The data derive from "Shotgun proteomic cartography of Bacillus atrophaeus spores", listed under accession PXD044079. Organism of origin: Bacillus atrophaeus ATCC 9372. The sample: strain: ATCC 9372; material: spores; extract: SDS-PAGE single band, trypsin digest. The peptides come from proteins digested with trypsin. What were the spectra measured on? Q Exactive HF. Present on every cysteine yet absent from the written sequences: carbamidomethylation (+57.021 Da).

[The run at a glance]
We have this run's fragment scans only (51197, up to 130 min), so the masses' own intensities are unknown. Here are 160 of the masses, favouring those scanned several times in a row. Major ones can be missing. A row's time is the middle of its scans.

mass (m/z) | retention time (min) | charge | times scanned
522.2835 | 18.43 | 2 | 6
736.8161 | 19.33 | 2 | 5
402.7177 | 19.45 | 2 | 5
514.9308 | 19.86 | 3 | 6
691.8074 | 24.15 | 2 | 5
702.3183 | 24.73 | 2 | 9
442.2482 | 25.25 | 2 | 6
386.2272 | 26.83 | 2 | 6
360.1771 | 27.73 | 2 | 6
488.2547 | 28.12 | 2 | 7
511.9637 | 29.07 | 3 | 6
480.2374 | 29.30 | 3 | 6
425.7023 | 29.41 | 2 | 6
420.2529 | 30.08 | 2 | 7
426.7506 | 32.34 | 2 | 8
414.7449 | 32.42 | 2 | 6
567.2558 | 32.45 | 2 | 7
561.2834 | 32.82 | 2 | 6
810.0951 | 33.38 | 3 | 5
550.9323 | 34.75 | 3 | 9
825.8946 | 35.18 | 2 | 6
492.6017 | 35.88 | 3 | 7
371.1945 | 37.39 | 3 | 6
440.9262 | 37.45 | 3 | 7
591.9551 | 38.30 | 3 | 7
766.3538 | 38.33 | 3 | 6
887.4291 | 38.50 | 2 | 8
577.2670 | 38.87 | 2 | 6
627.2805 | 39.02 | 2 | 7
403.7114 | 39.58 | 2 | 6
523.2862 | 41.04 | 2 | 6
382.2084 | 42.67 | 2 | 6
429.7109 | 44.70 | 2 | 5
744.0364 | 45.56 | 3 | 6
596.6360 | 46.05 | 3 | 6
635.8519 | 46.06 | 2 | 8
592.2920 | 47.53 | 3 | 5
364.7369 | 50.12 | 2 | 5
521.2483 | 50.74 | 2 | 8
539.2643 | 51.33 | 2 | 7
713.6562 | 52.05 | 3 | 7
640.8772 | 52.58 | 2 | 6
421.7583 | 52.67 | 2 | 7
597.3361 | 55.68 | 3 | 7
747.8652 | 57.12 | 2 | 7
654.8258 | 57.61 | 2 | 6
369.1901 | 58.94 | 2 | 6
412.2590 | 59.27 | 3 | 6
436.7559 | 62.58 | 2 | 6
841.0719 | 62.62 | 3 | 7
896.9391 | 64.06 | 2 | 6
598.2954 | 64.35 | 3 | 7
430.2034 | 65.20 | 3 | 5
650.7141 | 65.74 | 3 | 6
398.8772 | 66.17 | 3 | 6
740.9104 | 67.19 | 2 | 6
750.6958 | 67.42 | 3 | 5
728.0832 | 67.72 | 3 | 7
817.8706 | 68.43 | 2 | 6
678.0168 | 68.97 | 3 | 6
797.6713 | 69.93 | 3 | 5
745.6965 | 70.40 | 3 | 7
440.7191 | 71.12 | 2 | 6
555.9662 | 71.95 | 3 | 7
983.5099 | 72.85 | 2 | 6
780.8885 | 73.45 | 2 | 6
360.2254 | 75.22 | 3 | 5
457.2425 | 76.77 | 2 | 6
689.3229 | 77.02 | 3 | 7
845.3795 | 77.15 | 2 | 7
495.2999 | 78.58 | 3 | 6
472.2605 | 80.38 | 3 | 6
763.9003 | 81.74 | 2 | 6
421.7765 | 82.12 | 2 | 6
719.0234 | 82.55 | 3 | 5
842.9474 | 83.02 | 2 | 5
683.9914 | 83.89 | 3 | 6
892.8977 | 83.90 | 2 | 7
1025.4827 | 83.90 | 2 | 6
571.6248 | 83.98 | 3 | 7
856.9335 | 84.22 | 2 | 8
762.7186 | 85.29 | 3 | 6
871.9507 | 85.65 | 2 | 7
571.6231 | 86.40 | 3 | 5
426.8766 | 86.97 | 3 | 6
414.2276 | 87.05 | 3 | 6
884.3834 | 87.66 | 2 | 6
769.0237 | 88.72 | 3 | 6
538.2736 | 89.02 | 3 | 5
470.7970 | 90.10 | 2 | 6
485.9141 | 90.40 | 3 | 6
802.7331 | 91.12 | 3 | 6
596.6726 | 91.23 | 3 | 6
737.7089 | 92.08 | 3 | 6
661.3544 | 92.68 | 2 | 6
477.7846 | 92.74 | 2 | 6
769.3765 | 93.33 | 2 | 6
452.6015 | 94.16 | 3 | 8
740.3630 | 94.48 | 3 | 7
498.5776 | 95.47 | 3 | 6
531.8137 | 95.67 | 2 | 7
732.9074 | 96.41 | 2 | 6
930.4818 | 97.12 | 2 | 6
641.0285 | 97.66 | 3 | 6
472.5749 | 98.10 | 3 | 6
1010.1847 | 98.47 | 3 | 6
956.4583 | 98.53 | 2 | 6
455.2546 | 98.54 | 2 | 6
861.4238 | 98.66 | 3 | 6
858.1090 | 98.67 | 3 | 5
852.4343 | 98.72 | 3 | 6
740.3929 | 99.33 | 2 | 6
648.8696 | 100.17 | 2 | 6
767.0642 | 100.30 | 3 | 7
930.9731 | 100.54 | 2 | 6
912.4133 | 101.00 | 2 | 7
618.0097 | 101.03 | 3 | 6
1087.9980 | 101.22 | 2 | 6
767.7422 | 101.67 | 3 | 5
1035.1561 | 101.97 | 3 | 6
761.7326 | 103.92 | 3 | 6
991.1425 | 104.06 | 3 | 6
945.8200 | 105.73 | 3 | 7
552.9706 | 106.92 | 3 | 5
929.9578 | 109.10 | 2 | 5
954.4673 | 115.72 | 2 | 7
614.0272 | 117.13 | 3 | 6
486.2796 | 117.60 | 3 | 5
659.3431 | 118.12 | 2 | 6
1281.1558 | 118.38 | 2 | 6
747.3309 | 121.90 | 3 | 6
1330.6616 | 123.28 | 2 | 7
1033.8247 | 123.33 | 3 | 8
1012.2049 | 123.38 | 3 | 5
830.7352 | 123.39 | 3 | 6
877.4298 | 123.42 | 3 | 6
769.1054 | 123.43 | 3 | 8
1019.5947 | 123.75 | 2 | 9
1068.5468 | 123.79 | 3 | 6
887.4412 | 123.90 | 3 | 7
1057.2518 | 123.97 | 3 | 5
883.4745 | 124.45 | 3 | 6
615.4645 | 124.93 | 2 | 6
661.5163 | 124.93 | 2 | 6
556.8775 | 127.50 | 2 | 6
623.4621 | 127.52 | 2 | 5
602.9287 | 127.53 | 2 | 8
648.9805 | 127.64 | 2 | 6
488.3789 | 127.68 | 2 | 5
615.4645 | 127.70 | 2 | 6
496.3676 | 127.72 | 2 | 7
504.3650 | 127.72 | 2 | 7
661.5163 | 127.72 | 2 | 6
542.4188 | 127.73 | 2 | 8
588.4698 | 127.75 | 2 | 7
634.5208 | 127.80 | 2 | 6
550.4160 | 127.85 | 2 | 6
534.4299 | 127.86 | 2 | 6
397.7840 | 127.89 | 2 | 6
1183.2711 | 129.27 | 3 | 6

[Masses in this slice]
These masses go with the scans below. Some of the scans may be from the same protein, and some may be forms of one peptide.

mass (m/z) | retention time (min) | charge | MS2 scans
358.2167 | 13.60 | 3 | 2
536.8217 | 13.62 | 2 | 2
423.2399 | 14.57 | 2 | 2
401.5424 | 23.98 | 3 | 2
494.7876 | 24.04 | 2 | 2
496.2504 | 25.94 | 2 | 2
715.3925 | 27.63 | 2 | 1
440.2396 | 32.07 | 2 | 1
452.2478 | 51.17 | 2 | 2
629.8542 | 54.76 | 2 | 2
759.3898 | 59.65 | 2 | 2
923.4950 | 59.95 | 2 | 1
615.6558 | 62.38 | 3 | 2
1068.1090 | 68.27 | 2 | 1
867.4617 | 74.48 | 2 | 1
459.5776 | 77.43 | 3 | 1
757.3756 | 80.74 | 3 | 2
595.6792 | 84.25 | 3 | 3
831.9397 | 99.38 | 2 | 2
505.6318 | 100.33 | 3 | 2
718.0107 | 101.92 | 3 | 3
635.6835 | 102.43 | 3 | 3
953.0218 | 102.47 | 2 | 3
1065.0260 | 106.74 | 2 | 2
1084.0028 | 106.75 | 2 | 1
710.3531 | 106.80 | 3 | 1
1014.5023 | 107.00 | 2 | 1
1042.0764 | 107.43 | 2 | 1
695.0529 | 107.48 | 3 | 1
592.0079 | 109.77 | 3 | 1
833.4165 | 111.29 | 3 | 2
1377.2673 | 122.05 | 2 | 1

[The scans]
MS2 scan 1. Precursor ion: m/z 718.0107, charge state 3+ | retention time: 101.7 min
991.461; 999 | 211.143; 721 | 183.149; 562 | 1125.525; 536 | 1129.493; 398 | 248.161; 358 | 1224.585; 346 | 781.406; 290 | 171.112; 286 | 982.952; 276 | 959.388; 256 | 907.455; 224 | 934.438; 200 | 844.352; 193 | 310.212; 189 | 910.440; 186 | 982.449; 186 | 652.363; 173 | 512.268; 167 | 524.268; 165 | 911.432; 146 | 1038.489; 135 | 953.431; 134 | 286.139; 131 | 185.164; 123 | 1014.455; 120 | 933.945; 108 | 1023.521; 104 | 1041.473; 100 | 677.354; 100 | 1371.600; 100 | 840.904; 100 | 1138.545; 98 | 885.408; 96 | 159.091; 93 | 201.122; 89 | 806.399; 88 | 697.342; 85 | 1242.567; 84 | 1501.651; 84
Interpreted peaks: 248.161 is y2; 524.268 is y4; 652.363 is y5; 781.406 is y6; 910.440 is y7; 1023.521 is y8; 512.268 is y8++; 1138.545 is y9; 840.904 is y13++; 933.945 is y15++; 991.461 is y16++; 171.112 is b2; 286.139 is b3; 885.408 is b8; 1014.455 is b9; 1129.493 is b10; 1242.567 is b11; 1371.600 is b12; 982.449 is y16-H2O++; 982.952 is y16-NH3++; 1224.585 is b11-H2O; 159.091 is W immonium
Candidates, best first:
#1 AVDADRAWEDLEEKFETK (confidence 99%)
From: 30S ribosomal protein S1 (rpsA, A0ABN3ZBF6)

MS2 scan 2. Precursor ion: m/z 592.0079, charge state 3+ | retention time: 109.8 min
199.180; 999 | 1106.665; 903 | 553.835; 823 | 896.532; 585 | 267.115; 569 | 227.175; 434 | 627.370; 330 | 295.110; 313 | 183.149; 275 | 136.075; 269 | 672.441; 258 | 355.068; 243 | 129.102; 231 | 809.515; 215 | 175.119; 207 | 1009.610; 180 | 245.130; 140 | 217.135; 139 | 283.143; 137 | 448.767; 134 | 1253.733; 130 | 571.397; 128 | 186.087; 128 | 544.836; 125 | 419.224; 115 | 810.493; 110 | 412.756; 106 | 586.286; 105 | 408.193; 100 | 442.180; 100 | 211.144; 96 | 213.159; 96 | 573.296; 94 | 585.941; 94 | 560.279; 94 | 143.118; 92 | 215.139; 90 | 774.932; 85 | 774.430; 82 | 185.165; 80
Interpreted peaks: 175.119 is y1; 571.397 is y5; 672.441 is y6; 896.532 is y8; 448.767 is y8++; 1009.610 is y9; 1106.665 is y10; 553.835 is y10++; 1253.733 is y11; 627.370 is y11++; 774.430 is y13++; 227.175 is b2; 544.836 is y10-H2O++; 199.180 is a2; 183.149 is int PI-CO; 185.165 is int VL-CO; 211.144 is int PI; 213.159 is int VL; 217.135 is int IM-CO; 245.130 is int IM; 267.115 is int MY-CO; 295.110 is int MY; 408.193 is int IMY; 442.180 is int MYF; 136.075 is Y immonium; 774.932 is y13++ 13C
Candidates, best first:
#1 IIMYFPISHTAVLLR (confidence 99%)
From: Transport permease protein (BATR1942_00945, A0ABM5LTH9)

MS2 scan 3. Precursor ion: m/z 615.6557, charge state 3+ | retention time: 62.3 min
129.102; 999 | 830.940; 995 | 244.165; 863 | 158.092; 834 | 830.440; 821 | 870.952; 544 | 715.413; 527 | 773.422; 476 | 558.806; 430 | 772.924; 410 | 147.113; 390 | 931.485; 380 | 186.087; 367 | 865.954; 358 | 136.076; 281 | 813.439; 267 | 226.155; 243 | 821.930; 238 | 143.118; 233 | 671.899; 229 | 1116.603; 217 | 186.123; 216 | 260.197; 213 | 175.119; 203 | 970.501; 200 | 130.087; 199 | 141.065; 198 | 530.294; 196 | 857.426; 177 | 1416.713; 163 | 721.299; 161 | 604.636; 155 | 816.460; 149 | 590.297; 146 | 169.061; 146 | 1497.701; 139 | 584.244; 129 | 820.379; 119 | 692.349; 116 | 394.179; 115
Interpreted peaks: 147.113 is y1; 244.165 is y2; 813.439 is y7; 671.899 is y11++; 715.413 is y12++; 772.924 is y13++; 830.440 is y14++; 865.954 is y15++; 186.087 is b2; 129.102 is y1-H2O; 130.087 is y1-NH3; 226.155 is y2-H2O; 821.930 is y14-NH3++; 169.061 is b2-NH3; 158.092 is a2; 773.422 is y13++ 13C; 830.940 is y14++ 13C
Candidates, best first:
#1 NADDSIFRLPTKNEPK (confidence 99%)
From: Component of the GerA germination receptor (BATR1942_14445, A0ABN3ZDU7)

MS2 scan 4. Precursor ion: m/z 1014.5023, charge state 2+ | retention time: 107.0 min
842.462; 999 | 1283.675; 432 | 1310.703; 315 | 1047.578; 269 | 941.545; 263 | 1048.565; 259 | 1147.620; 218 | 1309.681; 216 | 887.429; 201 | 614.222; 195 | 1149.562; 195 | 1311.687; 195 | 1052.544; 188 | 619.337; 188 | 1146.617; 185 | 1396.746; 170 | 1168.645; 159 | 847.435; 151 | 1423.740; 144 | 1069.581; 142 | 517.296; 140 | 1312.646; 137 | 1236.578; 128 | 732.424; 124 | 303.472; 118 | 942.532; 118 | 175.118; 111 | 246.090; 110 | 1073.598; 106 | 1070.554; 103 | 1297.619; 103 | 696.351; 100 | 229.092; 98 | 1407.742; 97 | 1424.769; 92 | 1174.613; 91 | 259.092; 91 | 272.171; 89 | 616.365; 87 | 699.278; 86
Interpreted peaks: 517.296 is y5; 616.365 is y6; 842.462 is y8; 1069.581 is y10; 1168.645 is y11; 1283.675 is y12; 1396.746 is y13; 259.092 is b2; 1052.544 is y10-NH3; 614.222 is b5-H2O
Candidates, best first:
#1 EEMNQIDVQVPEVGDVVK (confidence 99%)
From: 30S ribosomal protein S1 (rpsA, A0ABN3ZBF6)

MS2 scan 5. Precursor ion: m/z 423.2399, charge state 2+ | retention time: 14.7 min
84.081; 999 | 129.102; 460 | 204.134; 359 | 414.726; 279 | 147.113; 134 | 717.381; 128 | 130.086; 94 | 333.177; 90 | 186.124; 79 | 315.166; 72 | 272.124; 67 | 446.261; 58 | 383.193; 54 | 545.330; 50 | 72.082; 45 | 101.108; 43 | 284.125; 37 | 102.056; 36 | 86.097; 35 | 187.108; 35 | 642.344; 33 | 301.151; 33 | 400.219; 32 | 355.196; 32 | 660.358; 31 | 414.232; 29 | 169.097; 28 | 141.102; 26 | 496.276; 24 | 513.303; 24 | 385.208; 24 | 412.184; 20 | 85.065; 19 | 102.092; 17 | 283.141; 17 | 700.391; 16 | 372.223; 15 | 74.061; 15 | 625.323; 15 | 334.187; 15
Interpreted peaks: 147.113 is y1; 204.134 is y2; 333.177 is y3; 446.261 is y4; 545.330 is y5; 660.358 is y6; 717.381 is y7; 186.124 is b2; 301.151 is b3; 400.219 is b4; 513.303 is b5; 642.344 is b6; 129.102 is y1-H2O; 130.086 is y1-NH3; 187.108 is y2-NH3; 315.166 is y3-H2O; 169.097 is b2-NH3; 283.141 is b3-H2O; 284.125 is b3-NH3; 383.193 is b4-NH3; 496.276 is b5-NH3; 625.323 is b6-NH3; 101.108 is a1; 372.223 is a4; 414.232 is p-H2O++; 414.726 is p-NH3++; 272.124 is int GDV; 385.208 is int GDVL; 72.082 is V immonium; 84.081 is K-NH3 immonium; 86.097 is L/I immonium; 102.056 is E immonium
Candidates, best first:
#1 KGDVLEGK (confidence 99%)
From: 30S ribosomal protein S1 (rpsA, A0ABN3ZBF6)

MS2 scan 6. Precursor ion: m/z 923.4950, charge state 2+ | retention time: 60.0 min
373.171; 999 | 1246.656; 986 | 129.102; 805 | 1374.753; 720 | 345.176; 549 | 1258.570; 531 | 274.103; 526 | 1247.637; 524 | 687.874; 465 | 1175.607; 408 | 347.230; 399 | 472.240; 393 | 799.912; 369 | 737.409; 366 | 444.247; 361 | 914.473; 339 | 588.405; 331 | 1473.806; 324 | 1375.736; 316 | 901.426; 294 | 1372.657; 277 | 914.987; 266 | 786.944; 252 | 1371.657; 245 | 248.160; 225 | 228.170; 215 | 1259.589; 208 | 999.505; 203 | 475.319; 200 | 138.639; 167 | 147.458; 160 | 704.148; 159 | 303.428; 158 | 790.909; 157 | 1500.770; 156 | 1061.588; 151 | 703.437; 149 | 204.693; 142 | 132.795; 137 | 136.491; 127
Interpreted peaks: 248.160 is y2; 347.230 is y3; 475.319 is y4; 588.405 is y5; 703.437 is y6; 1175.607 is y10; 1246.656 is y11; 1374.753 is y12; 687.874 is y12++; 1473.806 is y13; 737.409 is y13++; 786.944 is y14++; 274.103 is b3; 373.171 is b4; 472.240 is b5; 901.426 is b9; 1258.570 is b12; 1371.657 is b13; 799.912 is b15++; 129.102 is y1-H2O; 790.909 is b15-H2O++; 345.176 is a4; 444.247 is a5; 914.473 is p-H2O++; 914.987 is p-NH3++; 228.170 is int VK; 1372.657 is b13 13C
Candidates, best first:
#1 ASDVVKADDELDLKVTK (confidence 99%)
From: 30S ribosomal protein S1 (rpsA, A0ABN3ZBF6)

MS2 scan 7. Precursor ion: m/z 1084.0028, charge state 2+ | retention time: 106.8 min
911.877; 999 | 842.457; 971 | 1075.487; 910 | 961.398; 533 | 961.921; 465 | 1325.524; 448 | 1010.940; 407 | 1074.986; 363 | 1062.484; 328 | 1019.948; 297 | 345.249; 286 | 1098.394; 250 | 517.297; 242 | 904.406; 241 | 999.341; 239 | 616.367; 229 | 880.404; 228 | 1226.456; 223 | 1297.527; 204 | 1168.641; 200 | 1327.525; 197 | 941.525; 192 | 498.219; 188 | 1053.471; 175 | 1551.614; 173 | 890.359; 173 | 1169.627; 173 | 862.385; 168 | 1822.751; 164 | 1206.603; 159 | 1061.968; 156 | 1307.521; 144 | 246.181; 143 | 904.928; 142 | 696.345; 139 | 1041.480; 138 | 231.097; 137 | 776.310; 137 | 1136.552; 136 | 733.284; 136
Against scan 4, the neutral mass is about 139.00 Da heavier. The peaks in common include that scan's y5, y6, y8 and y11.
Interpreted peaks: 246.181 is y2; 345.249 is y3; 517.297 is y5; 616.367 is y6; 842.457 is y8; 941.525 is y9; 1168.641 is y11; 231.097 is b2; 733.284 is b6; 999.341 is b8; 1226.456 is b10; 1325.524 is b11; 1551.614 is b13; 1822.751 is b16; 1307.521 is b11-H2O; 1074.986 is p-H2O++; 1075.487 is p-NH3++; 498.219 is int PEVGD
Candidates, best first:
#1 TEEMNQIDVQVPEVGDVVK with a potassium ion in place of a proton (+37.956 Da) (unlocalised) (confidence 90%)
From: 30S ribosomal protein S1 (rpsA, A0ABN3ZBF6)

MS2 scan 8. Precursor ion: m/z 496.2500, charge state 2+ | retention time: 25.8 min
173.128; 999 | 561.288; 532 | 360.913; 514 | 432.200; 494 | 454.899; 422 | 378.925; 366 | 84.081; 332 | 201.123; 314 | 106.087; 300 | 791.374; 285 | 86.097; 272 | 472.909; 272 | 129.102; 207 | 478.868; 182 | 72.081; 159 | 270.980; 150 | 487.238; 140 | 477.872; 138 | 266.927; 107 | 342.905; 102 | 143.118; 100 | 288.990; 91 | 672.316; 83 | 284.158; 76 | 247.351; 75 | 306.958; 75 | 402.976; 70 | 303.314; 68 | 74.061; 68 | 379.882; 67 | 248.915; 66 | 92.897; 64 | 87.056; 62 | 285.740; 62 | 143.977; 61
Interpreted peaks: 561.288 is y5; 791.374 is y7; 201.123 is b2; 129.102 is y1-H2O; 672.316 is y6-H2O; 284.158 is b3-H2O; 173.128 is a2; 487.238 is p-H2O++; 74.061 is T immonium; 84.081 is K-NH3 immonium; 86.097 is L/I immonium
Candidates, best first:
#1 SLTEPTSEK (confidence 90%)
From: Component of the GerA germination receptor (BATR1942_14445, A0ABN3ZDU7)

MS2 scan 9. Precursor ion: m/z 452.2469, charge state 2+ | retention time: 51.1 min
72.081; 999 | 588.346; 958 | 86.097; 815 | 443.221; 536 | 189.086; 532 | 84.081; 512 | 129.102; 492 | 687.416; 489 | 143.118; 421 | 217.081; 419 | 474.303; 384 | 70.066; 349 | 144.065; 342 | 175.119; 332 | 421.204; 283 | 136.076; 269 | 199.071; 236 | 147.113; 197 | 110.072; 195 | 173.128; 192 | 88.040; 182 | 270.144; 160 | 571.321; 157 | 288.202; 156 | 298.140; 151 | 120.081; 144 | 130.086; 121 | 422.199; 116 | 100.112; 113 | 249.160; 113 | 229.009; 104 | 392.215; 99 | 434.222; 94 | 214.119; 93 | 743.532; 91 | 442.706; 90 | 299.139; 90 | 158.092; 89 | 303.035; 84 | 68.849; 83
Interpreted peaks: 175.119 is y1; 288.202 is y2; 474.303 is y4; 588.346 is y5; 687.416 is y6; 217.081 is b2; 158.092 is y1-NH3; 571.321 is y5-NH3; 199.071 is b2-H2O; 298.140 is b3-H2O; 88.040 is a1; 189.086 is a2; 214.119 is int VN; 72.081 is V immonium; 86.097 is L/I immonium
Candidates, best first:
#1 DTVNSVLR (confidence 99%)
From: Component of the GerA germination receptor (BATR1942_14445, A0ABN3ZDU7)

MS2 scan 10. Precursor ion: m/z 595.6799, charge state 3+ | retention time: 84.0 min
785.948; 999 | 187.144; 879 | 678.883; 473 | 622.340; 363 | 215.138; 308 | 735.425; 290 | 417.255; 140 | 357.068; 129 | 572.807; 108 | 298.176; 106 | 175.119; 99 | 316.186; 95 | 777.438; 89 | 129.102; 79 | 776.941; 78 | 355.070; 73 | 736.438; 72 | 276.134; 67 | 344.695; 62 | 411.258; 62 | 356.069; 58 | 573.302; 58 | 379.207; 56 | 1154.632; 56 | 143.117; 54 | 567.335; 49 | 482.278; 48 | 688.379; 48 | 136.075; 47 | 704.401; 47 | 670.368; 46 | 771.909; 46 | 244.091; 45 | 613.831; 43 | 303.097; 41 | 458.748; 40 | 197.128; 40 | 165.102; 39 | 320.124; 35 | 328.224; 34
Interpreted peaks: 175.119 is y1; 417.255 is y3; 688.379 is y5; 344.695 is y5++; 458.748 is y7++; 572.807 is y9++; 622.340 is y10++; 678.883 is y11++; 735.425 is y12++; 785.948 is y13++; 215.138 is b2; 316.186 is b3; 670.368 is y5-H2O; 613.831 is y10-NH3++; 776.941 is y13-H2O++; 777.438 is y13-NH3++; 197.128 is b2-H2O; 298.176 is b3-H2O; 411.258 is b4-H2O; 187.144 is a2; 328.224 is int LTL
Candidates, best first:
#1 TLTLIVVELDRDKNR (confidence 99%)
From: 30S ribosomal protein S1 (rpsA, A0ABN3ZBF6)

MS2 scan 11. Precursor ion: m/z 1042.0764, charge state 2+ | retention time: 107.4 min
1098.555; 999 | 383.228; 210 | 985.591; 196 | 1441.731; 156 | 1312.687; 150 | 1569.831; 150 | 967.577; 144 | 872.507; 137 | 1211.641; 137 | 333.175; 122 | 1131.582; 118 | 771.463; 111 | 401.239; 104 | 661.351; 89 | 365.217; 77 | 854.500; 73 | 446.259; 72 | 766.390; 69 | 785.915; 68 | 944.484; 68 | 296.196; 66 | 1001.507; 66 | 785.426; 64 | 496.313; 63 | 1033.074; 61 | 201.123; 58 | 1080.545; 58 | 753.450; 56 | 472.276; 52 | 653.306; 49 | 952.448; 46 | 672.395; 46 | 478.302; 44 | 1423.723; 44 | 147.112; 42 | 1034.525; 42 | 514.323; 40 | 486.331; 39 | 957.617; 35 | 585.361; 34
Interpreted peaks: 147.112 is y1; 333.175 is y3; 446.259 is y4; 661.351 is y6; 944.484 is y8; 1001.507 is y9; 1098.555 is y10; 1211.641 is y11; 1312.687 is y12; 1441.731 is y13; 1569.831 is y14; 201.123 is b2; 401.239 is b4; 514.323 is b5; 771.463 is b7; 872.507 is b8; 985.591 is b9; 1080.545 is y10-H2O; 1423.723 is y13-H2O; 296.196 is b3-H2O; 383.228 is b4-H2O; 496.313 is b5-H2O; 753.450 is b7-H2O; 854.500 is b8-H2O; 967.577 is b9-H2O; 486.331 is a5; 1033.074 is p-H2O++; 365.217 is int LPGP; 472.276 is int IKET; 653.306 is int PGPWSQ
Candidates, best first:
#1 ISLSIKETLPGPWSQIGEK (confidence 99%)
From: 30S ribosomal protein S1 (rpsA, A0ABN3ZBF6)

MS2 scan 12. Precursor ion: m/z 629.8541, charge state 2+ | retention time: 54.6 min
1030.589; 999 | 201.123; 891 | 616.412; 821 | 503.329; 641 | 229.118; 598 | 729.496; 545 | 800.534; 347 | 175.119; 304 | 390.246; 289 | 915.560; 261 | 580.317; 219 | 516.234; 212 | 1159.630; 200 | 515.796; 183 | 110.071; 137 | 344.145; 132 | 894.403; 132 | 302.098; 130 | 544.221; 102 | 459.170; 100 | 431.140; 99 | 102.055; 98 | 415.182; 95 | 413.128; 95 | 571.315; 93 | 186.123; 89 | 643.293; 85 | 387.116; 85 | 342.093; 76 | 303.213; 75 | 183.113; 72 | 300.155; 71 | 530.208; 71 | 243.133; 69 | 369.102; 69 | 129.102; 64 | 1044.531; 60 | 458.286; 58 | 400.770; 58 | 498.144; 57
Interpreted peaks: 175.119 is y1; 303.213 is y2; 390.246 is y3; 503.329 is y4; 616.412 is y5; 729.496 is y6; 800.534 is y7; 400.770 is y7++; 915.560 is y8; 458.286 is y8++; 1030.589 is y9; 515.796 is y9++; 1159.630 is y10; 580.317 is y10++; 229.118 is b2; 344.145 is b3; 459.170 is b4; 530.208 is b5; 643.293 is b6; 571.315 is y10-H2O++; 201.123 is a2; 300.155 is int DAL; 302.098 is int DDA; 415.182 is int DDAL; 431.140 is int EDDA; 102.055 is E immonium
Candidates, best first:
#1 VEDDALILSKR (confidence 99%)
From: 30S ribosomal protein S1 (rpsA, A0ABN3ZBF6)

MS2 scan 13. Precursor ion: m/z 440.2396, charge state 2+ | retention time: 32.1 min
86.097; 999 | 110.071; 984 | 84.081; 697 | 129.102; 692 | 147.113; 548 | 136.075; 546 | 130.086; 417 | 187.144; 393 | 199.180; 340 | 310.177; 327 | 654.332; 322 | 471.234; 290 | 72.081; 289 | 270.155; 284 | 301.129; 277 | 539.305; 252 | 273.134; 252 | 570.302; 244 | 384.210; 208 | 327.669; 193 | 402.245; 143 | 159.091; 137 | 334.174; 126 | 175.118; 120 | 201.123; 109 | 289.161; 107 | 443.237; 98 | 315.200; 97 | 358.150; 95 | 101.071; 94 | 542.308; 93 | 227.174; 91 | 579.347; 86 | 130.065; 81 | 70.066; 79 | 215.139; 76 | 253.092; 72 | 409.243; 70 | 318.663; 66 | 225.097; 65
Interpreted peaks: 147.113 is y1; 310.177 is y2; 409.243 is y3; 579.347 is y5; 301.129 is b2; 358.150 is b3; 471.234 is b4; 570.302 is b5; 129.102 is y1-H2O; 130.086 is y1-NH3; 273.134 is a2; 443.237 is a4; 542.308 is a5; 334.174 is int YGI; 72.081 is V immonium; 84.081 is K-NH3 immonium; 86.097 is L/I immonium; 110.071 is H immonium; 136.075 is Y immonium
Candidates, best first:
#1 HYGIVYK (confidence 99%)
From: Transport permease protein (BATR1942_00945, A0ABM5LTH9)

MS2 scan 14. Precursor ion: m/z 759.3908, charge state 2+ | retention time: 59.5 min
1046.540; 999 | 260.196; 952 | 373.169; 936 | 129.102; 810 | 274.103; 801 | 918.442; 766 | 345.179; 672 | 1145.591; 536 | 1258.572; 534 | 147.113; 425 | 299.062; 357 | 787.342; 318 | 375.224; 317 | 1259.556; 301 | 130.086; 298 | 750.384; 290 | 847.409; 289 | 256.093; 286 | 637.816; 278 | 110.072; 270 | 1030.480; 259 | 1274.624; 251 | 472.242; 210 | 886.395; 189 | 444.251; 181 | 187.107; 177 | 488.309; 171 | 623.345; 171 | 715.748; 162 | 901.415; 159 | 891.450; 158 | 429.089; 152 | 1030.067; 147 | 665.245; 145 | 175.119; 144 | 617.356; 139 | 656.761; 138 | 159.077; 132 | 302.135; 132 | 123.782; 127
Against scan 6, the neutral mass is about 328.21 Da lighter. The peaks in common include that scan's b3, b4, b5, b9 and b12. Shifted by that mass: that scan's y4 to 147.113 (y1 here), y5 to 260.196 (y2 here), y6 to 375.224 (y3 here), y10 to 847.409 (y7 here), y11 to 918.442 (y8 here).
Interpreted peaks: 147.113 is y1; 260.196 is y2; 375.224 is y3; 488.309 is y4; 617.356 is y5; 847.409 is y7; 918.442 is y8; 1046.540 is y9; 1145.591 is y10; 159.077 is b2; 274.103 is b3; 373.169 is b4; 472.242 is b5; 901.415 is b9; 1030.480 is b10; 1258.572 is b12; 129.102 is y1-H2O; 130.086 is y1-NH3; 256.093 is b3-H2O; 345.179 is a4; 750.384 is p-H2O++; 302.135 is int SDV
Candidates, best first:
#1 ASDVVKADDELDLK (confidence 99%)
From: 30S ribosomal protein S1 (rpsA, A0ABN3ZBF6)

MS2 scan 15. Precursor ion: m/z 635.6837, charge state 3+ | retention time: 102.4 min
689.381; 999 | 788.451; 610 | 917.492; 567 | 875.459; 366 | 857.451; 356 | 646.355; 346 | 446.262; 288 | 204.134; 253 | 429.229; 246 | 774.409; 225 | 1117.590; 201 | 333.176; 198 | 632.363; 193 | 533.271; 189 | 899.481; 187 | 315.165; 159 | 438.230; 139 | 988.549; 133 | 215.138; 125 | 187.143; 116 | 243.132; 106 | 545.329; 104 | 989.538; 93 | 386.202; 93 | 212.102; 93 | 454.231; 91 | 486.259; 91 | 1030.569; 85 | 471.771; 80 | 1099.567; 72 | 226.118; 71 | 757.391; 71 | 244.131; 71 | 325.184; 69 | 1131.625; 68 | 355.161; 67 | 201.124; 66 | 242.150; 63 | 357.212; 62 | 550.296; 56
Interpreted peaks: 204.134 is y2; 333.176 is y3; 446.262 is y4; 545.329 is y5; 632.363 is y6; 689.381 is y7; 788.451 is y8; 917.492 is y9; 1030.569 is y10; 1131.625 is y11; 386.202 is b3; 533.271 is b4; 646.355 is b5; 774.409 is b6; 875.459 is b7; 438.230 is b7++; 988.549 is b8; 1117.590 is b9; 315.165 is y3-H2O; 899.481 is y9-H2O; 757.391 is b6-NH3; 857.451 is b7-H2O; 486.259 is b8-NH3++; 1099.567 is b9-H2O; 550.296 is b9-H2O++; 187.143 is int TL-CO; 215.138 is int TL; 226.118 is int VGS-H2O; 242.150 is int LQ; 243.132 is int LE; 244.131 is int VGS; 357.212 is int GSVL
Candidates, best first:
#1 KQEFLQTLEVGSVLEGK (confidence 99%)
From: 30S ribosomal protein S1 (rpsA, A0ABN3ZBF6)

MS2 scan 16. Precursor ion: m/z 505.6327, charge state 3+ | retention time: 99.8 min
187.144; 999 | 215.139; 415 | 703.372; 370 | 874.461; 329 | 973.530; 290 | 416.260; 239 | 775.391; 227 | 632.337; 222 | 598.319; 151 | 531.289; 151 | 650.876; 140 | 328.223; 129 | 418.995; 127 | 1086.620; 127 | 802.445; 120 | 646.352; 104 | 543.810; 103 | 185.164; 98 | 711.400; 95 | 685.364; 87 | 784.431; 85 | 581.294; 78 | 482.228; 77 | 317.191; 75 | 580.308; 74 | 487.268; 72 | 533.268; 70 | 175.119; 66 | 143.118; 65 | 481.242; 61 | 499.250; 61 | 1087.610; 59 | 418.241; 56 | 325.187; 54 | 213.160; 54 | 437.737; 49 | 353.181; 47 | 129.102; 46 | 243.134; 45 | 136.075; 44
Relative to scan 10, the neutral mass is about 270.14 Da lighter. Recurring here: scan 10's b2. Moved by the same mass, divided by the ion's charge: that scan's y5 to 418.241 (y3 here), y9++ to 437.737 (y7++ here), y10++ to 487.268 (y8++ here), y11++ to 543.810 (y9++ here), y13++ to 650.876 (y11++ here).
Interpreted peaks: 418.241 is y3; 533.268 is y4; 646.352 is y5; 775.391 is y6; 874.461 is y7; 437.737 is y7++; 973.530 is y8; 487.268 is y8++; 1086.620 is y9; 543.810 is y9++; 650.876 is y11++; 215.139 is b2; 129.102 is y1-H2O; 187.144 is a2; 185.164 is int IV-CO; 213.160 is int IV; 243.134 is int EL; 328.223 is int LTL
Candidates, best first:
#1 TLTLIVVELDRDK (confidence 99%)
From: 30S ribosomal protein S1 (rpsA, A0ABN3ZBF6)
Probable second peptide in the scan: QGAIEVLVATDVAAR (3+, m/z 504.95): 175.119 is y1; 317.191 is y3; 416.260 is y4; 499.250 is b5; 531.289 is y5; 598.319 is b6; 632.337 is y6; 703.372 is y7; 711.400 is b7; 802.445 is y8

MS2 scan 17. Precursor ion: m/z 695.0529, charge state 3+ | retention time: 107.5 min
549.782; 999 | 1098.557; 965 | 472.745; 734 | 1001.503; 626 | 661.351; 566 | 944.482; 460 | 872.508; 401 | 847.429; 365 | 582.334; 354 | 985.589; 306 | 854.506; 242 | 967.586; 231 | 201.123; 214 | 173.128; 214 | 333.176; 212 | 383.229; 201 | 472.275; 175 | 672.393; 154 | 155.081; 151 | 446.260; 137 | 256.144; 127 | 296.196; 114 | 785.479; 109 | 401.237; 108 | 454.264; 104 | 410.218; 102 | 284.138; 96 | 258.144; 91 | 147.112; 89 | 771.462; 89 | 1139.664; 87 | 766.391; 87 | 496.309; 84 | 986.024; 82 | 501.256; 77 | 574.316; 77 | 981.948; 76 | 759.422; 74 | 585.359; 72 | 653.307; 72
The same neutral mass as scan 11, at another charge and at about the same time. Recurring here: that scan's b9, y1, y3, y4, y6, y8, y9 and y10.
Interpreted peaks: 147.112 is y1; 333.176 is y3; 446.260 is y4; 574.316 is y5; 661.351 is y6; 847.429 is y7; 944.482 is y8; 472.745 is y8++; 1001.503 is y9; 501.256 is y9++; 1098.557 is y10; 549.782 is y10++; 201.123 is b2; 401.237 is b4; 771.462 is b7; 872.508 is b8; 985.589 is b9; 1139.664 is b11; 258.144 is y2-H2O; 296.196 is b3-H2O; 383.229 is b4-H2O; 496.309 is b5-H2O; 967.586 is b9-H2O; 173.128 is a2; 155.081 is int PG; 256.144 is int PW-CO; 284.138 is int PW; 472.275 is int IKET; 653.307 is int PGPWSQ
Candidates, best first:
#1 ISLSIKETLPGPWSQIGEK (confidence 99%)
From: 30S ribosomal protein S1 (rpsA, A0ABN3ZBF6)

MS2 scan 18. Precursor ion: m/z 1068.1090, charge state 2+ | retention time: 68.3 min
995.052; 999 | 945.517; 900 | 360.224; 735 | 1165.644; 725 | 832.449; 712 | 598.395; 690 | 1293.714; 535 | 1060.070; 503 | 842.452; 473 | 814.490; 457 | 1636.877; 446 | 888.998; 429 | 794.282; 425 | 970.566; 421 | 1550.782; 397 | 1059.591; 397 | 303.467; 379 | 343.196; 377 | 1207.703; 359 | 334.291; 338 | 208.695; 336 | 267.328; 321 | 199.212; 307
Interpreted peaks: 360.224 is y3; 814.490 is y7; 1165.644 is y10; 1636.877 is y14; 598.395 is b6; 842.452 is b8; 970.566 is b9; 945.517 is b17++; 995.052 is b18++; 343.196 is y3-NH3; 1059.591 is p-NH3++
Candidates, best first:
#1 GIVTKVEDKHVDVEIINVK (confidence 90%)
From: 30S ribosomal protein S1 (rpsA, A0ABN3ZBF6)

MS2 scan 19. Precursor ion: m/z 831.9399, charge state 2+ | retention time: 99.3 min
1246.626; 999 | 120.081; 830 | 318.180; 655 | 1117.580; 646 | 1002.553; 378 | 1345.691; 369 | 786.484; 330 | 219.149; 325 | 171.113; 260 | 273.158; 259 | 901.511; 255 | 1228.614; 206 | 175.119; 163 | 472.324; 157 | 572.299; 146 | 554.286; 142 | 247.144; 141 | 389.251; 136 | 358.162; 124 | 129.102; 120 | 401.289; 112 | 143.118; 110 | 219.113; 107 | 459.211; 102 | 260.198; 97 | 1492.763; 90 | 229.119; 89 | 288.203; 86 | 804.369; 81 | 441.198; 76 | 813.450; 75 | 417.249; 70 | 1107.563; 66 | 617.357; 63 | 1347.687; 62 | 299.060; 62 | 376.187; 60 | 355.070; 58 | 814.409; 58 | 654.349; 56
Interpreted peaks: 175.119 is y1; 288.203 is y2; 401.289 is y3; 472.324 is y4; 786.484 is y7; 901.511 is y8; 1002.553 is y9; 1117.580 is y10; 1246.626 is y11; 1345.691 is y12; 1492.763 is y13; 171.113 is b2; 318.180 is b3; 417.249 is b4; 1228.614 is y11-H2O; 143.118 is a2; 219.113 is int AF; 219.149 is int FV-CO; 229.119 is int VE; 247.144 is int FV; 376.187 is int FVE; 120.081 is F immonium
Candidates, best first:
#1 VAFVEDTDTNVALIR (confidence 99%)
From: Component of the GerA germination receptor (BATR1942_14445, A0ABN3ZDU7)

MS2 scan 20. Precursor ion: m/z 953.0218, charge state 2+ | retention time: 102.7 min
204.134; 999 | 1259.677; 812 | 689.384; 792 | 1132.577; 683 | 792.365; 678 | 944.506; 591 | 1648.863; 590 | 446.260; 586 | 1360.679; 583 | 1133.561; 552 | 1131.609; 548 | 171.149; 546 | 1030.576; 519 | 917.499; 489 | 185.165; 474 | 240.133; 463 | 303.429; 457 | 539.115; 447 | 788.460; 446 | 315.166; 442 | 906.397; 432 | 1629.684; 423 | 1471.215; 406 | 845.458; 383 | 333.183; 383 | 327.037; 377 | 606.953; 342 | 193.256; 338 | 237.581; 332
The same neutral mass as scan 15, at another charge and at about the same time. The peaks in common include that scan's y2, y3, y4, y7, y8, y9, y10 and y11.
Interpreted peaks: 204.134 is y2; 333.183 is y3; 446.260 is y4; 689.384 is y7; 788.460 is y8; 917.499 is y9; 1030.576 is y10; 1131.609 is y11; 1259.677 is y12; 1648.863 is y15; 315.166 is y3-H2O; 240.133 is b2-NH3; 944.506 is p-NH3++
Candidates, best first:
#1 KQEFLQTLEVGSVLEGK (confidence 99%)
From: 30S ribosomal protein S1 (rpsA, A0ABN3ZBF6)

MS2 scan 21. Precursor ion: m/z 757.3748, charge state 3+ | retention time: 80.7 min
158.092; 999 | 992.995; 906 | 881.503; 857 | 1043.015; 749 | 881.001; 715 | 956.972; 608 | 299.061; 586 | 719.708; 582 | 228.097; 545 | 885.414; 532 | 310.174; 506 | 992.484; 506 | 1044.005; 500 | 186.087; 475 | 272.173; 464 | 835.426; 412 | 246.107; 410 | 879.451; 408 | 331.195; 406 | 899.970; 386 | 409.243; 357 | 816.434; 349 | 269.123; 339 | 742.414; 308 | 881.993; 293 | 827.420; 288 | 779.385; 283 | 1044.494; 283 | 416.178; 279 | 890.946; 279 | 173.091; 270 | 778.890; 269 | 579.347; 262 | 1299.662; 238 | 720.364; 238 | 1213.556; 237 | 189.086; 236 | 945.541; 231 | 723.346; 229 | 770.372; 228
Against scan 13, this peptide measures about 1390.64 Da heavier. Recurring here: that scan's y2, y3 and y5.
Interpreted peaks: 310.174 is y2; 409.243 is y3; 579.347 is y5; 742.414 is y6; 1299.662 is y10; 778.890 is y12++; 835.426 is y13++; 956.972 is y15++; 992.484 is y16++; 1043.015 is y17++; 186.087 is b2; 770.372 is y12-NH3++; 890.946 is y14-NH3++; 269.123 is b3-H2O; 158.092 is a2; 416.178 is int TADQ; 779.385 is y12++ 13C; 992.995 is y16++ 13C
Candidates, best first:
#1 NATADQIQEYEKHYGIVYK (confidence 99%)
From: Transport permease protein (BATR1942_00945, A0ABM5LTH9)

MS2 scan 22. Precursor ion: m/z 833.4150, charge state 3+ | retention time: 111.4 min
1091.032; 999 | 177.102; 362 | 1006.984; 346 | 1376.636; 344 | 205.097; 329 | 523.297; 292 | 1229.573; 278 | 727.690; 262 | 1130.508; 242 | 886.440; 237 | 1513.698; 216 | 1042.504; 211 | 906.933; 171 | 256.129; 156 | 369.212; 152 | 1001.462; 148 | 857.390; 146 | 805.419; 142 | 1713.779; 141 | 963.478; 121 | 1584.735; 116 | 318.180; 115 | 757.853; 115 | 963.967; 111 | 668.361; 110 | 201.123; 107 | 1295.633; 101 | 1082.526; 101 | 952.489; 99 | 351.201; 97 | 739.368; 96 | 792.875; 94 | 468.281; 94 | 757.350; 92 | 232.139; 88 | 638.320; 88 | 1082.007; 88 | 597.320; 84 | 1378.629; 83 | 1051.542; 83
Interpreted peaks: 232.139 is y2; 523.297 is y4; 638.320 is y5; 739.368 is y6; 886.440 is y7; 1001.462 is y8; 1130.508 is y9; 1229.573 is y10; 1376.636 is y11; 1513.698 is y12; 757.350 is y12++; 1584.735 is y13; 792.875 is y13++; 1713.779 is y14; 857.390 is y14++; 906.933 is y15++; 963.478 is y16++; 1006.984 is y17++; 1042.504 is y18++; 1091.032 is y19++; 727.690 is y19+++; 205.097 is b2; 318.180 is b3; 1082.526 is y19-NH3++; 177.102 is a2; 201.123 is int SL; 256.129 is int PAS; 369.212 is int IPAS; 468.281 is int PASLV; 597.320 is int PASLVE; 757.853 is y12++ 13C
Candidates, best first:
#1 GFIPASLVEAHFVEDFTDYKGR (confidence 99%)
From: 30S ribosomal protein S1 (rpsA, A0ABN3ZBF6)

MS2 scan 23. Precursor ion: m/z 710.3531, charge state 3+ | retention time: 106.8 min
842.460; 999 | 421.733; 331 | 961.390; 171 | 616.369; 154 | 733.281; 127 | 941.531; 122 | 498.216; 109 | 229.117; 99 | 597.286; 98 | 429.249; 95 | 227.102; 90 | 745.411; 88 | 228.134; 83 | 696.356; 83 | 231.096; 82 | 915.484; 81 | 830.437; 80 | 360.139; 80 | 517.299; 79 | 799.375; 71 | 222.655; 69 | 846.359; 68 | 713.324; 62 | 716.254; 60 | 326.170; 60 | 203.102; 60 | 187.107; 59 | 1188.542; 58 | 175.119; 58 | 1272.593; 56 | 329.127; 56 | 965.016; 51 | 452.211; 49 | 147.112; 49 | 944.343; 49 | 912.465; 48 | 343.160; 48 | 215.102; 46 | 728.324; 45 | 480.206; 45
Relative to scan 7, the neutral mass is about 37.95 Da lighter. Shared peaks include that scan's b2, b6, y5, y6, y8 and y9. Moved by the same mass: that scan's b8 to 961.390.
Interpreted peaks: 147.112 is y1; 517.299 is y5; 616.369 is y6; 745.411 is y7; 842.460 is y8; 421.733 is y8++; 941.531 is y9; 231.096 is b2; 360.139 is b3; 733.281 is b6; 846.359 is b7; 961.390 is b8; 716.254 is b6-NH3; 203.102 is a2; 187.107 is int DV-CO; 215.102 is int DV; 227.102 is int PE; 228.134 is int VQ; 229.117 is int ID; 326.170 is int VPE; 343.160 is int DVQ; 498.216 is int PEVGD; 597.286 is int PEVGDV
Candidates, best first:
#1 TEEMNQIDVQVPEVGDVVK (confidence 99%)
From: 30S ribosomal protein S1 (rpsA, A0ABN3ZBF6)

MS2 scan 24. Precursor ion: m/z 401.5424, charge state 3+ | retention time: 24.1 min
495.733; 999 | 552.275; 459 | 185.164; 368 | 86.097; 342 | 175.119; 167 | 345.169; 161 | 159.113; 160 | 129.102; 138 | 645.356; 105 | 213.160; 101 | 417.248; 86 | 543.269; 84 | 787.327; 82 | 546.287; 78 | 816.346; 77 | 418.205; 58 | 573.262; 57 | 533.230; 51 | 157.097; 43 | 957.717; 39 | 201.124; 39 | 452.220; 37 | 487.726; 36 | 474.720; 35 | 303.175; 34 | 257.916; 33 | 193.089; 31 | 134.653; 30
Interpreted peaks: 175.119 is y1; 418.205 is y3; 533.230 is y4; 345.169 is y5++; 452.220 is y7++; 495.733 is y8++; 552.275 is y9++; 213.160 is b2; 787.327 is y6-NH3; 543.269 is y9-H2O++; 185.164 is a2; 201.124 is int LS; 86.097 is L/I immonium
Candidates, best first:
#1 VLSVDRDNER (confidence 99%)
From: 30S ribosomal protein S1 (rpsA, A0ABN3ZBF6)

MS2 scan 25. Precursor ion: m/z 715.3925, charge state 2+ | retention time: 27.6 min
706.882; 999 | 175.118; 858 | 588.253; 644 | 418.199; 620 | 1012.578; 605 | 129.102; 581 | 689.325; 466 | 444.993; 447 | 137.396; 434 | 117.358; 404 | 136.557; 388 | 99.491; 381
Interpreted peaks: 175.118 is y1; 418.199 is y3; 689.325 is y5; 1012.578 is b9; 706.882 is p-NH3++
Candidates, best first:
#1 VKVLSVDRDNER (confidence 90%)
From: 30S ribosomal protein S1 (rpsA, A0ABN3ZBF6)

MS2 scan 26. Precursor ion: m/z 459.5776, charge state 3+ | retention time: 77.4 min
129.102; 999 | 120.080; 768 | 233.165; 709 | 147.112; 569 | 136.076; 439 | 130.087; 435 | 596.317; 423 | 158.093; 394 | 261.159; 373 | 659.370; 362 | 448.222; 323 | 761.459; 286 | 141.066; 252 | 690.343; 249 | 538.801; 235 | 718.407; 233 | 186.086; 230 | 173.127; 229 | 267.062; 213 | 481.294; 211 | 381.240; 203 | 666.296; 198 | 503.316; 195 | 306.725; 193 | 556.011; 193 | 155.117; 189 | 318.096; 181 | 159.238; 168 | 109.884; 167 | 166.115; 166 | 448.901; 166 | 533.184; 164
Compared with scan 3, the neutral mass is about 468.23 Da lighter. Recurring here: that scan's b2 and y1. Moved by the same mass, divided by the ion's charge: that scan's y12++ to 481.294 (y8++ here), y13++ to 538.801 (y9++ here), y14++ to 596.317 (y10++ here).
Interpreted peaks: 147.112 is y1; 761.459 is y6; 381.240 is y6++; 481.294 is y8++; 538.801 is y9++; 596.317 is y10++; 186.086 is b2; 129.102 is y1-H2O; 130.087 is y1-NH3; 158.093 is a2; 120.080 is F immonium
Candidates, best first:
#1 NADDSIFRLPTK (confidence 90%)
From: Component of the GerA germination receptor (BATR1942_14445, A0ABN3ZDU7)

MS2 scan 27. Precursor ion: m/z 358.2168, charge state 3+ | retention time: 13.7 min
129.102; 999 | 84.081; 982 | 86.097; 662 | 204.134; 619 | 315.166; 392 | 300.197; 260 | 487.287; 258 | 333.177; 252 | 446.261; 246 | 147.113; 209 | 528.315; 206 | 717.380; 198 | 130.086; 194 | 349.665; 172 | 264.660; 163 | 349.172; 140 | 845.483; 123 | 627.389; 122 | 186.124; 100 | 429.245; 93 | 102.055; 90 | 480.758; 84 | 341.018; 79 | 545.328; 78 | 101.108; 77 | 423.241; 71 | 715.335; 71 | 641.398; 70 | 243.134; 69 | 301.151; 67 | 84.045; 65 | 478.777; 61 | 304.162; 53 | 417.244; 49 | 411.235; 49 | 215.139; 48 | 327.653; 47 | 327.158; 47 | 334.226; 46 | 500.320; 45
Compared with scan 5, this peptide measures about 227.16 Da heavier. Recurring here: that scan's y1, y2, y3, y4, y5 and y7. Shifted by that mass: scan 5's b3 to 528.315 (b5 here), b4 to 627.389 (b6 here).
Interpreted peaks: 147.113 is y1; 204.134 is y2; 333.177 is y3; 446.261 is y4; 545.328 is y5; 717.380 is y7; 423.241 is y8++; 487.287 is y9++; 528.315 is b5; 264.660 is b5++; 627.389 is b6; 129.102 is y1-H2O; 130.086 is y1-NH3; 186.124 is y2-H2O; 315.166 is y3-H2O; 478.777 is y9-NH3++; 500.320 is a5; 215.139 is int LE-CO; 243.134 is int LE; 301.151 is int KGD; 429.245 is int KKGD; 84.045 is E-H2O immonium; 84.081 is K-NH3 immonium; 86.097 is L/I immonium; 101.108 is K immonium; 102.055 is E immonium
Candidates, best first:
#1 VKKGDVLEGK (confidence 99%)
From: 30S ribosomal protein S1 (rpsA, A0ABN3ZBF6)

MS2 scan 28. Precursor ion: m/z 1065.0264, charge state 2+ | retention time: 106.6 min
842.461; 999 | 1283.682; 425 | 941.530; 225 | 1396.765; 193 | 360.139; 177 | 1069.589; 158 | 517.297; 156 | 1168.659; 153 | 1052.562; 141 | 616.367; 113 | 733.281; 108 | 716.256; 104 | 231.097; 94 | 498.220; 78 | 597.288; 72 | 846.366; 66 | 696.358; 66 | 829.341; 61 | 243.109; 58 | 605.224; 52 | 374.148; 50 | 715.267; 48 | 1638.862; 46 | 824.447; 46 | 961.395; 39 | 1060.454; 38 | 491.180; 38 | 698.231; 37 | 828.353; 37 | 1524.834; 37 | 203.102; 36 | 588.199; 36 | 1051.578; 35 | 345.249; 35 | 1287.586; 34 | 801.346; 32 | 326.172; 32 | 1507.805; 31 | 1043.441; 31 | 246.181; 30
Same neutral mass as scan 23, at another charge and at about the same time. The peaks in common include that scan's b3, b6, b7, b8, y5, y6, y8 and y9.
Interpreted peaks: 246.181 is y2; 345.249 is y3; 517.297 is y5; 616.367 is y6; 842.461 is y8; 941.530 is y9; 1069.589 is y10; 1168.659 is y11; 1283.682 is y12; 1396.765 is y13; 1524.834 is y14; 1638.862 is y15; 231.097 is b2; 360.139 is b3; 491.180 is b4; 605.224 is b5; 733.281 is b6; 846.366 is b7; 961.395 is b8; 1060.454 is b9; 1287.586 is b11; 824.447 is y8-H2O; 1051.578 is y10-H2O; 1052.562 is y10-NH3; 1507.805 is y14-NH3; 588.199 is b5-NH3; 715.267 is b6-H2O; 716.256 is b6-NH3; 828.353 is b7-H2O; 829.341 is b7-NH3; 1043.441 is b9-NH3; 203.102 is a2; 243.109 is int NQ; 326.172 is int VPE; 374.148 is int MNQ; 498.220 is int PEVGD; 597.288 is int PEVGDV
Candidates, best first:
#1 TEEMNQIDVQVPEVGDVVK (confidence 99%)
From: 30S ribosomal protein S1 (rpsA, A0ABN3ZBF6)

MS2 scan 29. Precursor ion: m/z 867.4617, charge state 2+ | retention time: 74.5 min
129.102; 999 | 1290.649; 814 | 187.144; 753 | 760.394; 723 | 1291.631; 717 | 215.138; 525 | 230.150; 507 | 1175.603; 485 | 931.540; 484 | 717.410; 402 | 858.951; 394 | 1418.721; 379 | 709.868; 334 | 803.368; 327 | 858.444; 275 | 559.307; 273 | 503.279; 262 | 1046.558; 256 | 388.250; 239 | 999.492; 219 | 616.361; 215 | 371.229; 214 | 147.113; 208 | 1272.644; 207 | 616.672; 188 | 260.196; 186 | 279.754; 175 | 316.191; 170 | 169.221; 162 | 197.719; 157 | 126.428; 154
Interpreted peaks: 147.113 is y1; 260.196 is y2; 388.250 is y3; 503.279 is y4; 616.361 is y5; 717.410 is y6; 931.540 is y8; 1046.558 is y9; 1175.603 is y10; 1290.649 is y11; 1418.721 is y12; 709.868 is y12++; 760.394 is y13++; 215.138 is b2; 316.191 is b3; 559.307 is b5; 803.368 is b7; 129.102 is y1-H2O; 371.229 is y3-NH3; 1272.644 is y11-H2O; 999.492 is b9-H2O; 187.144 is a2; 858.444 is p-H2O++; 858.951 is p-NH3++; 230.150 is int TK
Candidates, best first:
#1 TLTKDEDTLTLDQLK (confidence 99%)
From: Component of the GerA germination receptor (BATR1942_14445, A0ABN3ZDU7)

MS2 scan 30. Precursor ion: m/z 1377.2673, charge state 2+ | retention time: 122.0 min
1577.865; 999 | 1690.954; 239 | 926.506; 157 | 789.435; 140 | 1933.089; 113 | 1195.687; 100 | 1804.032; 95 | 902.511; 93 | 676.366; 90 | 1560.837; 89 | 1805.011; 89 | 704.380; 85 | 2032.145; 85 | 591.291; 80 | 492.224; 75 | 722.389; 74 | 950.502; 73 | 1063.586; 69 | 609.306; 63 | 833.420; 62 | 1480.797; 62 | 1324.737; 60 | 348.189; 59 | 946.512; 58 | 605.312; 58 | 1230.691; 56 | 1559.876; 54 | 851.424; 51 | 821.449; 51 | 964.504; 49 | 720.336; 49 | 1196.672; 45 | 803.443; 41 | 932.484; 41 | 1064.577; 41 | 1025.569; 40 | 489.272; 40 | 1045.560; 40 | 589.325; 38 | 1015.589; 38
Interpreted peaks: 348.189 is y3; 589.325 is y5; 676.366 is y6; 789.435 is y7; 926.506 is y8; 1025.569 is y9; 1195.687 is y11; 1324.737 is y12; 1480.797 is y14; 1577.865 is y15; 1690.954 is y16; 1804.032 is y17; 902.511 is y17++; 1933.089 is y18; 2032.145 is y19; 722.389 is b7; 821.449 is b8; 950.502 is b9; 1063.586 is b10; 1559.876 is y15-H2O; 1560.837 is y15-NH3; 704.380 is b7-H2O; 803.443 is b8-H2O; 932.484 is b9-H2O; 1045.560 is b10-H2O; 489.272 is int FVEI
Candidates, best first:
#1 LVSFGAFVEILPGVEGLVHISQISNK (confidence 99%)
From: 30S ribosomal protein S1 (rpsA, A0ABN3ZBF6)

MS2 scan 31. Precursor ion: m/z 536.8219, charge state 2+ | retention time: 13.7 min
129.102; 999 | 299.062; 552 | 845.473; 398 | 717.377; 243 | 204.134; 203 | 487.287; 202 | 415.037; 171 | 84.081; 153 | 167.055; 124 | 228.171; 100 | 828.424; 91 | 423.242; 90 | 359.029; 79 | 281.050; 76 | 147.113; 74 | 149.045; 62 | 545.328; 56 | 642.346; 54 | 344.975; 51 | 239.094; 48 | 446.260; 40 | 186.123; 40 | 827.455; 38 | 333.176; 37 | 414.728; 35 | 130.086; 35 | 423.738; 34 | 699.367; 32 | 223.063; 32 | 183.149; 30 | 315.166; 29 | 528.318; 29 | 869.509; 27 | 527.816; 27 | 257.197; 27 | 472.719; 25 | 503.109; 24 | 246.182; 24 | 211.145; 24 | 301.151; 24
The same neutral mass as scan 27, in a different charge state and at about the same time. Shared peaks include that scan's y1, y2, y3, y4, y5, y7, y8++ and y9++.
Interpreted peaks: 147.113 is y1; 204.134 is y2; 333.176 is y3; 446.260 is y4; 545.328 is y5; 717.377 is y7; 845.473 is y8; 423.242 is y8++; 487.287 is y9++; 228.171 is b2; 528.318 is b5; 869.509 is b8; 129.102 is y1-H2O; 130.086 is y1-NH3; 186.123 is y2-H2O; 315.166 is y3-H2O; 642.346 is y6-H2O; 699.367 is y7-H2O; 827.455 is y8-H2O; 414.728 is y8-NH3++; 211.145 is b2-NH3; 527.816 is p-H2O++; 301.151 is int KGD; 84.081 is K-NH3 immonium
Candidates, best first:
#1 VKKGDVLEGK (confidence 99%)
From: 30S ribosomal protein S1 (rpsA, A0ABN3ZBF6)

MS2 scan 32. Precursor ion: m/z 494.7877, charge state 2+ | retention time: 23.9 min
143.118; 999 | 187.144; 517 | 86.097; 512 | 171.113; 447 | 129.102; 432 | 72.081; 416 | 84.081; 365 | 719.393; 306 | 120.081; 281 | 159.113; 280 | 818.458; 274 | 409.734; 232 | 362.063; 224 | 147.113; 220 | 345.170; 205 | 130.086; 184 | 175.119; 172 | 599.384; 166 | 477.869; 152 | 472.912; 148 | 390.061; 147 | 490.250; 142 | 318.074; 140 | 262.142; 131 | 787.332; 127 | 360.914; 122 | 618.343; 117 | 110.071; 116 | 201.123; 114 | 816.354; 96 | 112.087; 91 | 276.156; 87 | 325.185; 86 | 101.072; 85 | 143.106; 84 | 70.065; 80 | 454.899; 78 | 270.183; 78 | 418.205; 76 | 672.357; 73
Interpreted peaks: 147.113 is y1; 262.142 is y2; 490.250 is y4; 618.343 is y5; 719.393 is y6; 818.458 is y7; 409.734 is y7++; 171.113 is b2; 270.183 is b3; 129.102 is y1-H2O; 130.086 is y1-NH3; 143.118 is a2; 201.123 is int VT; 72.081 is V immonium; 84.081 is K-NH3 immonium; 86.097 is L/I immonium
Candidates, best first:
#1 GIVTKVEDK (confidence 99%)
From: 30S ribosomal protein S1 (rpsA, A0ABN3ZBF6)

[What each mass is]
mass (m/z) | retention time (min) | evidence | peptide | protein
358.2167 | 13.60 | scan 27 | VKKGDVLEGK | rpsA
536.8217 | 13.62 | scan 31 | VKKGDVLEGK | rpsA
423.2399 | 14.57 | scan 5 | KGDVLEGK | rpsA
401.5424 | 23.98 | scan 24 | VLSVDRDNER | rpsA
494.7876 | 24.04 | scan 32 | GIVTKVEDK | rpsA
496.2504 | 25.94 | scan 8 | SLTEPTSEK | Component of the GerA germination receptor (A0ABN3ZDU7)
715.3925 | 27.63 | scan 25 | VKVLSVDRDNER | rpsA
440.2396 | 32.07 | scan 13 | HYGIVYK | Transport permease protein (A0ABM5LTH9)
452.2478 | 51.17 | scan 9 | DTVNSVLR | Component of the GerA germination receptor (A0ABN3ZDU7)
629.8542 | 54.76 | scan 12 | VEDDALILSKR | rpsA
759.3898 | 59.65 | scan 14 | ASDVVKADDELDLK | rpsA
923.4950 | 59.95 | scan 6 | ASDVVKADDELDLKVTK | rpsA
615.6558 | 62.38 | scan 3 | NADDSIFRLPTKNEPK | Component of the GerA germination receptor (A0ABN3ZDU7)
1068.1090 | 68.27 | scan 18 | GIVTKVEDKHVDVEIINVK | rpsA
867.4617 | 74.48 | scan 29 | TLTKDEDTLTLDQLK | Component of the GerA germination receptor (A0ABN3ZDU7)
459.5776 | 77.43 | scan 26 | NADDSIFRLPTK | Component of the GerA germination receptor (A0ABN3ZDU7)
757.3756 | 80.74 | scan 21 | NATADQIQEYEKHYGIVYK | Transport permease protein (A0ABM5LTH9)
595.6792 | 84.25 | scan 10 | TLTLIVVELDRDKNR | rpsA
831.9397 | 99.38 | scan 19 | VAFVEDTDTNVALIR | Component of the GerA germination receptor (A0ABN3ZDU7)
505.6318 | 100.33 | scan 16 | TLTLIVVELDRDK | rpsA
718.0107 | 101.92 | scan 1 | AVDADRAWEDLEEKFETK | rpsA
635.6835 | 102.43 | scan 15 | KQEFLQTLEVGSVLEGK | rpsA
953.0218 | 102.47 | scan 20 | KQEFLQTLEVGSVLEGK | rpsA
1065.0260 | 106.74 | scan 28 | TEEMNQIDVQVPEVGDVVK | rpsA
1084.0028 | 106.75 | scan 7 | TEEMNQIDVQVPEVGDVVK, carrying a potassium ion in place of a proton (+37.956 Da) at an undetermined site | rpsA
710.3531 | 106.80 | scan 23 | TEEMNQIDVQVPEVGDVVK | rpsA
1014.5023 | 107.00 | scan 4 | EEMNQIDVQVPEVGDVVK | rpsA
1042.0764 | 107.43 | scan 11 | ISLSIKETLPGPWSQIGEK | rpsA
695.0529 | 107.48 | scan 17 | ISLSIKETLPGPWSQIGEK | rpsA
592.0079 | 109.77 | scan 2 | IIMYFPISHTAVLLR | Transport permease protein (A0ABM5LTH9)
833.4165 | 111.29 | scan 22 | GFIPASLVEAHFVEDFTDYKGR | rpsA
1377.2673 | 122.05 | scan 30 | LVSFGAFVEILPGVEGLVHISQISNK | rpsA

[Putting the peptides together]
- Scans 1, 4, 5, 6, 7, 10, 11, 12, 14, 15, 16, 17, 18, 20, 22, 23, 24, 25, 27, 28, 30, 31 and 32: 18 peptides of 30S ribosomal protein S1 (rpsA, A0ABN3ZBF6). These scans cover residues 2-39, 57-102, 125-161, 178-194, 239-279 and 283-308 of its 382 residues.
- Scans 2, 13 and 21: 3 peptides of Transport permease protein (BATR1942_00945, A0ABM5LTH9). These scans cover residues 210-224 and 238-256 of its 291 residues.
- Scans 3, 8, 9, 19, 26 and 29: 6 peptides of Component of the GerA germination receptor (BATR1942_14445, A0ABN3ZDU7). These scans cover residues 60-74, 90-97, 122-130, 137-151 and 452-467 of its 480 residues.